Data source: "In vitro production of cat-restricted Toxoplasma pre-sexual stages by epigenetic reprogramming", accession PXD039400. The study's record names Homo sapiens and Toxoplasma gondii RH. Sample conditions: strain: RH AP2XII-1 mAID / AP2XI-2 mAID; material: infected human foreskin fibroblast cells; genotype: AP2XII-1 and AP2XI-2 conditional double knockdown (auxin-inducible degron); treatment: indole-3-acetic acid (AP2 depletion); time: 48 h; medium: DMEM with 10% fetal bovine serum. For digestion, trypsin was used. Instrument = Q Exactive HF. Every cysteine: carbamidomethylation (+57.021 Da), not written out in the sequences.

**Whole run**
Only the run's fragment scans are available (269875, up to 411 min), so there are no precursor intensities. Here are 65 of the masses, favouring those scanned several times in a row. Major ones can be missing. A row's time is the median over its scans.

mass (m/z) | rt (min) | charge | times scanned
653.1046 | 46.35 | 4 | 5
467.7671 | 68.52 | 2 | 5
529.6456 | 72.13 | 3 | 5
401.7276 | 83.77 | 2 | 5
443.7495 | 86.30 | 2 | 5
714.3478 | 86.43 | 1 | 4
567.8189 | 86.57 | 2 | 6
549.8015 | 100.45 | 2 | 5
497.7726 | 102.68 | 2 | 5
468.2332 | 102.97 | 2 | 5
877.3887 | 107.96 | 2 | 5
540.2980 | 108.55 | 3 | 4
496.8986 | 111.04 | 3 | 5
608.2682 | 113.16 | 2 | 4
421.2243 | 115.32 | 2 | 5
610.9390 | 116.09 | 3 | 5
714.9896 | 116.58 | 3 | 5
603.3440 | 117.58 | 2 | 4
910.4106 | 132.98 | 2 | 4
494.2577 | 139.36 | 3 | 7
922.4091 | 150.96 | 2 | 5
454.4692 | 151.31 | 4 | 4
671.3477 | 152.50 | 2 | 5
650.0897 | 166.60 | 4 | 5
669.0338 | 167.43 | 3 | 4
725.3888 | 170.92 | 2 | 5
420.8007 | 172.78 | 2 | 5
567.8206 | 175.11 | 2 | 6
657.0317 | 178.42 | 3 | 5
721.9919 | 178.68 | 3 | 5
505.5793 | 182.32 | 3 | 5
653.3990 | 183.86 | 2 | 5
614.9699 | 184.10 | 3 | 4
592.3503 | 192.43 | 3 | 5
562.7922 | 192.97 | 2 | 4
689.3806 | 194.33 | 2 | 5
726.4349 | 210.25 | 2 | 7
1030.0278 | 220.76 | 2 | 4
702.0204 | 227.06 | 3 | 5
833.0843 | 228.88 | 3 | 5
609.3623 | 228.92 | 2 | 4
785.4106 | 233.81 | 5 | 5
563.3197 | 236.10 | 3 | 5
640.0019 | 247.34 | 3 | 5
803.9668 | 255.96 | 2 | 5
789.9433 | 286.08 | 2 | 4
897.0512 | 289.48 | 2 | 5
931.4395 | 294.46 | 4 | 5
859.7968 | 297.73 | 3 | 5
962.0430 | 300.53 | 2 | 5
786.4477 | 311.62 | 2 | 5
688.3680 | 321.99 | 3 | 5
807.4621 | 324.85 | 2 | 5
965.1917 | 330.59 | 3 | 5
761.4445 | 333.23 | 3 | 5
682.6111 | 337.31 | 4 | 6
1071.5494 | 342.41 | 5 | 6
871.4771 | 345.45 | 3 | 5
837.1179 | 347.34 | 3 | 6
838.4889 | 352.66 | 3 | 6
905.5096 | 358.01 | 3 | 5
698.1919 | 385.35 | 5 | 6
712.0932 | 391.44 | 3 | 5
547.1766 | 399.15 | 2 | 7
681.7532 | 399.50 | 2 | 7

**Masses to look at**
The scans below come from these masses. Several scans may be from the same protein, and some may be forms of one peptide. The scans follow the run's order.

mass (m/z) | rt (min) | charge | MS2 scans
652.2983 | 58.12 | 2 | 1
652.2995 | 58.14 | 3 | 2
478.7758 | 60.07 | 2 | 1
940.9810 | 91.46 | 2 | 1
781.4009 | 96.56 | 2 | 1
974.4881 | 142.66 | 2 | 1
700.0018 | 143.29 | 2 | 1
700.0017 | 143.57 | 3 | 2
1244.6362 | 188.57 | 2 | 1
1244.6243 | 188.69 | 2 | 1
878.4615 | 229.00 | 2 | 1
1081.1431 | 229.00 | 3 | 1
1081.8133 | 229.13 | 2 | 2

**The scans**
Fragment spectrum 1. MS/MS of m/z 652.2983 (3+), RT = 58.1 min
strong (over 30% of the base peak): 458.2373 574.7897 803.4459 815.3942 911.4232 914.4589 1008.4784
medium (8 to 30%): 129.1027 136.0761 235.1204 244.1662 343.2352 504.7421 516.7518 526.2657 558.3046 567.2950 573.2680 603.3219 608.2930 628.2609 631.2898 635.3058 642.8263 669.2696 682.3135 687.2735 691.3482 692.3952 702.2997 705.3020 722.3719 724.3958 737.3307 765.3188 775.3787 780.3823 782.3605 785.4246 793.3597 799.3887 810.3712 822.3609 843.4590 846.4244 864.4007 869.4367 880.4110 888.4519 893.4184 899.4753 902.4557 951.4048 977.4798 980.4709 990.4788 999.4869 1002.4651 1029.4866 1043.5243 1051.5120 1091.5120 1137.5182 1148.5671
Fragment ions: 244.1662 y(2) +PK | 567.2950 y(5) +ADH | 682.3135 y(6) +D | 810.3712 y(7) +Q | 911.4232 y(8) +T | 1008.4784 y(9) +P | 504.7421 y(9)^2+ | 1137.5182 y(10) +E | 129.1027 y(1)-H2O | 893.4184 y(8)-H2O | 687.2735 b(7)-H2O | 628.2609 PTQDAD internal
Call: CGDGLTTLEPTQDADHPK [fairly confident, 90%]
From: SAG-related sequence protein SRS59B (TGRH88_064850, A0A7J6JX44, Toxoplasma gondii)
Probable co-eluting peptide: GVPHVLEDPEGR (2+, m/z 652.83): 458.2373 y(4) | 573.2680 y(5) | 815.3942 y(7) | 914.4589 y(8) | 1051.5120 y(9) | 1148.5671 y(10)

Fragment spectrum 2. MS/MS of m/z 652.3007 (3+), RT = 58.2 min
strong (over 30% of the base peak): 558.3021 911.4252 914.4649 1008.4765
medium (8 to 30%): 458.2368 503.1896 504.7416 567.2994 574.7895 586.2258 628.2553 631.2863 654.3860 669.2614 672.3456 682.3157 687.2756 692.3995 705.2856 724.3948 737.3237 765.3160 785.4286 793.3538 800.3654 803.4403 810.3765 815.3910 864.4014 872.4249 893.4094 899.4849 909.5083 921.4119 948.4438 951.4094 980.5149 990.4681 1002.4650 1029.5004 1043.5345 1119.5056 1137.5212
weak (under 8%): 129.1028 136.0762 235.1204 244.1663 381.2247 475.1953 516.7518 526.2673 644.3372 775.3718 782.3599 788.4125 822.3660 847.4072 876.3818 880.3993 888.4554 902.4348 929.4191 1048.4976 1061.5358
Same precursor as scan 1 and at about the same time. Recurring here: that scan's y(2), y(6), y(7), y(8), y(9), y(9)^2+ and y(10).
Fragment ions: 244.1663 y(2) +PK | 381.2247 y(3) +H | 682.3157 y(6) +DAD | 810.3765 y(7) +Q | 911.4252 y(8) +T | 1008.4765 y(9) +P | 504.7416 y(9)^2+ | 1137.5212 y(10) +E | 503.1896 b(5) | 705.2856 b(7) +TT | 129.1028 y(1)-H2O | 793.3538 y(7)-NH3 | 893.4094 y(8)-H2O | 990.4681 y(9)-H2O | 1119.5056 y(10)-H2O | 586.2258 b(6)-H2O | 687.2756 b(7)-H2O | 800.3654 b(8)-H2O | 475.1953 a(5) | 628.2553 PTQDAD internal
Call: CGDGLTTLEPTQDADHPK [confident, 99%]
From: SAG-related sequence protein SRS59B (TGRH88_064850, A0A7J6JX44, Toxoplasma gondii)

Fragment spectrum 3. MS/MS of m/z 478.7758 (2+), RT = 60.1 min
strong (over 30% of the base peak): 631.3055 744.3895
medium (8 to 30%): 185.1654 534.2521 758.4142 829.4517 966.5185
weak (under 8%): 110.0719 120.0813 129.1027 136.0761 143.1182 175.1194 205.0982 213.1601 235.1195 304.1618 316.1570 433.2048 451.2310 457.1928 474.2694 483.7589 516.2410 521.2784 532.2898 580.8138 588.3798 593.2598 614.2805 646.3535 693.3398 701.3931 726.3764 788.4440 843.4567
Fragment ions: 175.1194 y(1) +R | 304.1618 y(2) +E | 433.2048 y(3) +E | 534.2521 y(4) +T | 631.3055 y(5) +P | 316.1570 y(5)^2+ | 744.3895 y(6) +I | 843.4567 y(7) +V | 213.1601 b(2) +LV | 516.2410 y(4)-H2O | 614.2805 y(5)-NH3 | 726.3764 y(6)-H2O | 185.1654 a(2) | 457.1928 PTEE internal
Call: LVIPTEER [confident, 99%]
From: SAG-related sequence protein SRS59B (TGRH88_064850, A0A7J6JX44, Toxoplasma gondii)

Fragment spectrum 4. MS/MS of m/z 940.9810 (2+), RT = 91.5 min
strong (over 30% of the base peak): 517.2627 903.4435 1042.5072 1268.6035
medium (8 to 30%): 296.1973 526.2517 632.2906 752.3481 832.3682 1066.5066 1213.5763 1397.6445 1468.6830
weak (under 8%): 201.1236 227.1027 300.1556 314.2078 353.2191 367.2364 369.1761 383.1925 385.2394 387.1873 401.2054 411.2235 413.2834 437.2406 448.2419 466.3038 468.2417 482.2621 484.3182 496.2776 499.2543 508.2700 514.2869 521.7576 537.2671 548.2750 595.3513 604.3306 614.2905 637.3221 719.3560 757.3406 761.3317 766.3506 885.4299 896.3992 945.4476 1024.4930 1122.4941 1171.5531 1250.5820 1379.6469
Fragment ions: 517.2627 y(5) | 632.2906 y(6) +D | 761.3317 y(7) +E | 832.3682 y(8) +A | 945.4476 y(9) +L | 1042.5072 y(10) +P | 521.7576 y(10)^2+ | 1171.5531 y(11) +E | 1268.6035 y(12) +P | 1397.6445 y(13) +E | 1468.6830 y(14) +A | 201.1236 b(2) +VT | 314.2078 b(3) +I | 484.3182 b(5) +VA | 499.2543 y(5)-H2O | 1024.4930 y(10)-H2O | 1250.5820 y(12)-H2O | 1379.6469 y(13)-H2O | 296.1973 b(3)-H2O | 466.3038 b(5)-H2O | 595.3513 b(6)-H2O | 227.1027 EP internal | 300.1556 VAE internal | 411.2235 EPLA internal | 437.2406 PEPL internal | 526.2517 PLAED internal | 637.3221 PEPLAE internal
Call: VTIVAEPEPLAEDPGSEK [confident, 99%]
From: SAG-related sequence protein SRS59B (TGRH88_064850, A0A7J6JX44, Toxoplasma gondii)

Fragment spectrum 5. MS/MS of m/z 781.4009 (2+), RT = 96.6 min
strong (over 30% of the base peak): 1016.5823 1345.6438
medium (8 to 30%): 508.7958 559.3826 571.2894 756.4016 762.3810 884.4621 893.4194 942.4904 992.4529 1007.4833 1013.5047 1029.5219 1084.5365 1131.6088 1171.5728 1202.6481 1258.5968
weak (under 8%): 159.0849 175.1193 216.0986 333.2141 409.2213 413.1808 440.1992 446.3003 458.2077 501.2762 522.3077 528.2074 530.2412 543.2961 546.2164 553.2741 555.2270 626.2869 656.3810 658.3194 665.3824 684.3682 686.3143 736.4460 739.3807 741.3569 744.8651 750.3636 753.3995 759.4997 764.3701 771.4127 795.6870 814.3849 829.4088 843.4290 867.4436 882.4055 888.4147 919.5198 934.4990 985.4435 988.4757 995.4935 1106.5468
Fragment ions: 333.2141 y(3) +SVK | 446.3003 y(4) +I | 559.3826 y(5) +L | 759.4997 y(7) +TV | 1016.5823 y(9) +PC | 508.7958 y(9)^2+ | 1131.6088 y(10) +D | 1202.6481 y(11) +A | 216.0986 b(3) +GAS | 546.2164 b(7) | 413.1808 b(6)-H2O | 528.2074 b(7)-H2O | 458.2077 PCTV internal | 571.2894 PCTVL internal
Call: GASGSADPCTVLISVK [confident, 99%]
From: SAG-related sequence protein SRS59B (TGRH88_064850, A0A7J6JX44, Toxoplasma gondii)

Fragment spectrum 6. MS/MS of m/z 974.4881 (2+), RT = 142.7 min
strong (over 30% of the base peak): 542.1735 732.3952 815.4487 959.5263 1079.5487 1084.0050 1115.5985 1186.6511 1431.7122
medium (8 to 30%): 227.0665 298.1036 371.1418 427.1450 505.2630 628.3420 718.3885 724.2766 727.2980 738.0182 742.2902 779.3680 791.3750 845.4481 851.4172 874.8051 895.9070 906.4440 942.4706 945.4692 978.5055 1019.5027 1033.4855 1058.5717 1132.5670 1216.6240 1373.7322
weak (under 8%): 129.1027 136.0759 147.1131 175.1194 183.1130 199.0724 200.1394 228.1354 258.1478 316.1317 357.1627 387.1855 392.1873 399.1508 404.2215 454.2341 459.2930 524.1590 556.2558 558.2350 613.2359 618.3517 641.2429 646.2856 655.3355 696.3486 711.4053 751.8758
Fragment ions: 147.1131 y(1) +K | 404.2215 y(3) +QE | 505.2630 y(4) +T | 618.3517 y(5) +L | 732.3952 y(6) +N | 959.5263 y(8) +NI | 1058.5717 y(9) +V | 1115.5985 y(10) +G | 1186.6511 y(11) +A | 228.1354 b(2) +QV | 129.1027 y(1)-H2O | 258.1478 y(2)-H2O | 387.1855 y(3)-NH3 | 371.1418 b(3)-NH3 | 558.2350 b(5)-H2O | 200.1394 a(2)
Call: QVCSTWAGVNINLTQEK [confident, 99%]
From: SAG-related sequence protein SRS59B (TGRH88_064850, A0A7J6JX44, Toxoplasma gondii)

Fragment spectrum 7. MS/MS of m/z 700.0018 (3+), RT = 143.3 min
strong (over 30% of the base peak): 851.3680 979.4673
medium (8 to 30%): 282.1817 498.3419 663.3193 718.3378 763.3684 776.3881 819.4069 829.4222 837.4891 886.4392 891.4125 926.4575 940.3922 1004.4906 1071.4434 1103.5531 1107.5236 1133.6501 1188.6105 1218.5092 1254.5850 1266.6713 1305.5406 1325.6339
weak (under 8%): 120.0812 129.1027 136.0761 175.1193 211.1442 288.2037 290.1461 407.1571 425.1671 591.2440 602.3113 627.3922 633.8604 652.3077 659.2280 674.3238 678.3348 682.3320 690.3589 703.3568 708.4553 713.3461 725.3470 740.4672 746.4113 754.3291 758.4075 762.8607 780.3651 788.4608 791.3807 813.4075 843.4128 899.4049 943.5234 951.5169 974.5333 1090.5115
Fragment ions: 175.1193 y(1) +R | 290.1461 y(2) +D | 591.2440 y(4) +WD | 754.3291 y(5) +Y | 851.3680 y(6) +P | 979.4673 y(7) +K | 1107.5236 y(8) +Q | 1254.5850 y(9) +F | 1325.6339 y(10) +A | 663.3193 y(10)^2+ | 762.8607 y(12)^2+ +AQ | 819.4069 y(13)^2+ +L | 1090.5115 y(8)-NH3 | 718.3378 y(11)-H2O^2+ | 120.0812 F immonium | 136.0761 Y immonium
Call: ETTELAQAFQKPYWDDR [confident, 99%]
From: SAG-related sequence protein SRS59B (TGRH88_064850, A0A7J6JX44, Toxoplasma gondii)

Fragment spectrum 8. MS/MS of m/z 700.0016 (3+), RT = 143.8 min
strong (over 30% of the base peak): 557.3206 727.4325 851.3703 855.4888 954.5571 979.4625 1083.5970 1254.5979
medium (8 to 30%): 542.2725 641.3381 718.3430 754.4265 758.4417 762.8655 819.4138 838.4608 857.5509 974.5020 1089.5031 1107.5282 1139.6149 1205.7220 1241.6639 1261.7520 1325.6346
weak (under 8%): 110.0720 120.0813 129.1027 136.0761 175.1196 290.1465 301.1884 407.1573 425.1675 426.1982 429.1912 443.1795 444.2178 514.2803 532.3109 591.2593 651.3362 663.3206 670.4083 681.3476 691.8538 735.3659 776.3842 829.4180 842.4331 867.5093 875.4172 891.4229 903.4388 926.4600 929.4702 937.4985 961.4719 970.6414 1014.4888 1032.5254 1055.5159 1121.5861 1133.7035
The same precursor as scan 7. The peaks in common include scan 7's y(6), y(7), y(8), y(9), y(10), y(10)^2+, y(12)^2+ and y(13)^2+.
Fragment ions: 175.1196 y(1) +R | 290.1465 y(2) +D | 591.2593 y(4) +WD | 851.3703 y(6) +PY | 979.4625 y(7) +K | 1107.5282 y(8) +Q | 1254.5979 y(9) +F | 1325.6346 y(10) +A | 663.3206 y(10)^2+ | 762.8655 y(12)^2+ +AQ | 819.4138 y(13)^2+ +L | 961.4719 y(7)-H2O | 1089.5031 y(8)-H2O | 718.3430 y(11)-H2O^2+ | 875.4172 y(14)-NH3^2+ | 443.1795 b(4)-H2O | 120.0813 F immonium | 136.0761 Y immonium
Call: ETTELAQAFQKPYWDDR [confident, 99%]
From: SAG-related sequence protein SRS59B (TGRH88_064850, A0A7J6JX44, Toxoplasma gondii)

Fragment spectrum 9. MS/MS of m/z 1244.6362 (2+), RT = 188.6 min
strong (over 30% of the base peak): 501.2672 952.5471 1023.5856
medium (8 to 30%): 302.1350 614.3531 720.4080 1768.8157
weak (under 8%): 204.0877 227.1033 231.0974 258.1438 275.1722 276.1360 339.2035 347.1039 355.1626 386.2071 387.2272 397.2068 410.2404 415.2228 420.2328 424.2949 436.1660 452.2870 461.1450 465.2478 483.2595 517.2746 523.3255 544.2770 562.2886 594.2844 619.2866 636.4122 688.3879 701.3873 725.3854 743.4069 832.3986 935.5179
Fragment ions: 275.1722 y(2) +QK | 501.2672 y(4) +PE | 614.3531 y(5) +I | 952.5471 y(8) +PLQ | 1023.5856 y(9) +A | 231.0974 b(2) +TE | 302.1350 b(3) +A | 415.2228 b(4) +L | 562.2886 b(5) +F | 258.1438 y(2)-NH3 | 386.2071 y(3)-H2O | 483.2595 y(4)-H2O | 725.3854 y(6)-NH3 | 935.5179 y(8)-NH3 | 397.2068 b(4)-H2O | 544.2770 b(5)-H2O | 387.2272 a(4) | 227.1033 PE internal | 276.1360 FQ internal | 339.2035 PLQ internal | 347.1039 CGE internal | 355.1626 PEQ internal | 410.2404 APLQ internal | 436.1660 FQC internal | 452.2870 PLQI internal | 461.1450 CGEN internal
Call: TEALFQCGENTTLAPLQIPEQK [fairly confident, 90%]
From: SAG-related sequence protein SRS59B (TGRH88_064850, A0A7J6JX44, Toxoplasma gondii)

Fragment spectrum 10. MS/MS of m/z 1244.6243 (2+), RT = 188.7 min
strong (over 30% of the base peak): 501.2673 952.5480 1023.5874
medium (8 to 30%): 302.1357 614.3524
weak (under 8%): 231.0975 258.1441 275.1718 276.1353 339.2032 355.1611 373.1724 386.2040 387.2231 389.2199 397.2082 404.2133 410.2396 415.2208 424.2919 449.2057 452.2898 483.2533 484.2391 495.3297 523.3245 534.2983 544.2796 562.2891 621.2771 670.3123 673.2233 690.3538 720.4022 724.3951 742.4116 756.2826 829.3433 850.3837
Same precursor as scan 9 and at about the same time. Shared peaks include scan 9's b(3), b(4), b(5), y(2), y(4), y(5), y(8) and y(9).
Fragment ions: 275.1718 y(2) +QK | 404.2133 y(3) +E | 501.2673 y(4) +P | 614.3524 y(5) +I | 742.4116 y(6) +Q | 952.5480 y(8) +PL | 1023.5874 y(9) +A | 231.0975 b(2) +TE | 302.1357 b(3) +A | 415.2208 b(4) +L | 562.2891 b(5) +F | 690.3538 b(6) +Q | 850.3837 b(7) +C | 258.1441 y(2)-NH3 | 386.2040 y(3)-H2O | 483.2533 y(4)-H2O | 484.2391 y(4)-NH3 | 724.3951 y(6)-H2O | 397.2082 b(4)-H2O | 544.2796 b(5)-H2O | 387.2231 a(4) | 276.1353 FQ internal | 339.2032 PLQ internal | 355.1611 PEQ internal | 389.2199 LFQ internal | 410.2396 APLQ internal | 452.2898 PLQI internal
Call: TEALFQCGENTTLAPLQIPEQK [confident, 99%]
From: SAG-related sequence protein SRS59B (TGRH88_064850, A0A7J6JX44, Toxoplasma gondii)

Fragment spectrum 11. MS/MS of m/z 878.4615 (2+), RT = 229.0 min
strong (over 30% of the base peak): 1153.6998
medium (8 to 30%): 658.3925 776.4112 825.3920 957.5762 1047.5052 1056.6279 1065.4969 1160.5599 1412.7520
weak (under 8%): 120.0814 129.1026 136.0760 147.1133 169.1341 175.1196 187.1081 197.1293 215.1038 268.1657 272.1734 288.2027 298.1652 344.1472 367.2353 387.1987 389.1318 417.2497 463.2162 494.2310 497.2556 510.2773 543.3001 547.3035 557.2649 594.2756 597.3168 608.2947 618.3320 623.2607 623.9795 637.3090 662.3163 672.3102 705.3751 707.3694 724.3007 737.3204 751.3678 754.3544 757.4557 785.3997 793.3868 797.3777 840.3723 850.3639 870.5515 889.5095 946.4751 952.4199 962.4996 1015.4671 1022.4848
Fragment ions: 175.1196 y(1) +R | 288.2027 y(2) +I | 417.2497 y(3) +E | 658.3925 y(6) +GAL | 757.4557 y(7) +V | 870.5515 y(8) +L | 957.5762 y(9) +S | 1056.6279 y(10) +V | 1153.6998 y(11) +P | 1412.7520 y(14) +SGD | 215.1038 b(2) +DV | 344.1472 b(3) +E | 187.1081 a(2) | 169.1341 PV-CO internal | 197.1293 PV internal | 389.1318 ESGD internal
Call: DVESGDPVSLVGALEIR [confident, 99%]
From: ICE family protease (Caspase) p20 domain-containing protein (TGVEG_278975, A0A125YJJ6, Toxoplasma gondii)

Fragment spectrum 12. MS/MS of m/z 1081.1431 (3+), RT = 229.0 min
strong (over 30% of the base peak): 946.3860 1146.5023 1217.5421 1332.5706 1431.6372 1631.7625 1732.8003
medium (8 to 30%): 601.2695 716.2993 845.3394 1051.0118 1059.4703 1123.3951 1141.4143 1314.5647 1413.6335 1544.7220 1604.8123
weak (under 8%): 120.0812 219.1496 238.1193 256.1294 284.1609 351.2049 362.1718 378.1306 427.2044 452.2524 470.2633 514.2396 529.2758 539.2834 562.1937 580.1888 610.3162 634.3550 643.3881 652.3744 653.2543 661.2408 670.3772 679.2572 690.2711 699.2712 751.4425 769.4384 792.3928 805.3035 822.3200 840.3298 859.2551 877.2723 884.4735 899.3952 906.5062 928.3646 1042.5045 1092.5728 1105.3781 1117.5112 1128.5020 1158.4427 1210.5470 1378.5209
Fragment ions: 427.2044 y(3) +HDR | 514.2396 y(4) +S | 601.2695 y(5) +S | 716.2993 y(6) +D | 845.3394 y(7) +E | 946.3860 y(8) +T | 1059.4703 y(9) +L | 1146.5023 y(10) +S | 1217.5421 y(11) +A | 1332.5706 y(12) +D | 1431.6372 y(13) +V | 1544.7220 y(14) +L | 1631.7625 y(15) +S | 1732.8003 y(16) +T | 1051.0118 y(20)^2+ | 362.1718 b(3) +VFD | 679.2572 b(6) +DSD | 1141.4143 b(11) | 699.2712 y(6)-NH3 | 1128.5020 y(10)-H2O | 1314.5647 y(12)-H2O | 1413.6335 y(13)-H2O | 1042.5045 y(20)-NH3^2+ | 661.2408 b(6)-H2O | 805.3035 b(8)-H2O | 1123.3951 b(11)-H2O | 1378.5209 b(14)-H2O | 219.1496 a(2) | 238.1193 SAP-H2O internal | 256.1294 SAP internal | 378.1306 FDD internal | 470.2633 PASLT internal | 120.0812 F immonium
Call: VFDDSDGSCSAPASLTSLVDASLTEDSSHDR [confident, 99%]
From: SAG-related sequence protein SRS59B (TGRH88_064850, A0A7J6JX44, Toxoplasma gondii)

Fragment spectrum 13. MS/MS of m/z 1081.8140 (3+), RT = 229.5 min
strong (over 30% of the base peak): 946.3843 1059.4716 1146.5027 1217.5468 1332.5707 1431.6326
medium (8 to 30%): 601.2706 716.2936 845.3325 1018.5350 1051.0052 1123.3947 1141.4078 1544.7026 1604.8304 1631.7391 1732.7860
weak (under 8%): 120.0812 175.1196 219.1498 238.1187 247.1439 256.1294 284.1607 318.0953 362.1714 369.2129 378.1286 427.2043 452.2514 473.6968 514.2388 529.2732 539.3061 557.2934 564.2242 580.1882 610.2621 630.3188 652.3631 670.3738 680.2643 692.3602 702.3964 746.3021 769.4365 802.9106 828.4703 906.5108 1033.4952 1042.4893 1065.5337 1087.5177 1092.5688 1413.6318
Fragment ions: 175.1196 y(1) +R | 427.2043 y(3) +HD | 514.2388 y(4) +S | 601.2706 y(5) +S | 716.2936 y(6) +D | 845.3325 y(7) +E | 946.3843 y(8) +T | 473.6968 y(8)^2+ | 1059.4716 y(9) +L | 1146.5027 y(10) +S | 1217.5468 y(11) +A | 1332.5707 y(12) +D | 1431.6326 y(13) +V | 1544.7026 y(14) +L | 1631.7391 y(15) +S | 1732.7860 y(16) +T | 1051.0052 y(20)^2+ | 247.1439 b(2) +VF | 362.1714 b(3) +D | 564.2242 b(5) +DS | 1141.4078 b(11) | 1413.6318 y(13)-H2O | 1042.4893 y(20)-NH3^2+ | 1123.3947 b(11)-H2O | 219.1498 a(2) | 238.1187 SAP-H2O internal | 256.1294 SAP internal | 318.0953 DDS internal | 369.2129 PASL internal | 378.1286 FDD internal | 557.2934 PASLTS internal | 120.0812 F immonium
Call: VFDDSDGSCSAPASLTSLVDASLTEDSSHDR with an M+2 precursor [confident, 99%]
From: SAG-related sequence protein SRS59B (TGRH88_064850, A0A7J6JX44, Toxoplasma gondii)

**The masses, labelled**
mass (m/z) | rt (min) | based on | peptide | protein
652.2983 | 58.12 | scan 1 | CGDGLTTLEPTQDADHPK | SAG-related sequence protein SRS59B (A0A7J6JX44)
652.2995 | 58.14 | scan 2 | CGDGLTTLEPTQDADHPK | SAG-related sequence protein SRS59B (A0A7J6JX44)
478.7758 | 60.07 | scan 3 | LVIPTEER | SAG-related sequence protein SRS59B (A0A7J6JX44)
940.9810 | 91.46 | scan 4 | VTIVAEPEPLAEDPGSEK | SAG-related sequence protein SRS59B (A0A7J6JX44)
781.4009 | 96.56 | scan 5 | GASGSADPCTVLISVK | SAG-related sequence protein SRS59B (A0A7J6JX44)
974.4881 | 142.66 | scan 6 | QVCSTWAGVNINLTQEK | SAG-related sequence protein SRS59B (A0A7J6JX44)
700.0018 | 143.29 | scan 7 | ETTELAQAFQKPYWDDR | SAG-related sequence protein SRS59B (A0A7J6JX44)
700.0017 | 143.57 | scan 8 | ETTELAQAFQKPYWDDR | SAG-related sequence protein SRS59B (A0A7J6JX44)
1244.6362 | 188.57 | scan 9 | TEALFQCGENTTLAPLQIPEQK | SAG-related sequence protein SRS59B (A0A7J6JX44)
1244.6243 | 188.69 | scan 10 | TEALFQCGENTTLAPLQIPEQK | SAG-related sequence protein SRS59B (A0A7J6JX44)
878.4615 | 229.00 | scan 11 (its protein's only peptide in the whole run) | DVESGDPVSLVGALEIR | ICE family protease (Caspase) p20 domain-containing protein (A0A125YJJ6) (rests on one peptide)
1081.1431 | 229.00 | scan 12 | VFDDSDGSCSAPASLTSLVDASLTEDSSHDR | SAG-related sequence protein SRS59B (A0A7J6JX44)
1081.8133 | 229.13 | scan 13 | VFDDSDGSCSAPASLTSLVDASLTEDSSHDR with an M+2 precursor | SAG-related sequence protein SRS59B (A0A7J6JX44)

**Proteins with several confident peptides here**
- Scans 1, 2, 3, 4, 5, 6, 7, 8, 9, 10, 12 and 13: 8 peptides of SAG-related sequence protein SRS59B (TGRH88_064850, A0A7J6JX44, Toxoplasma gondii). These scans cover residues 60-98, 295-312, 336-353, 362-378, 387-394, 405-420 and 472-502 of its 517 residues.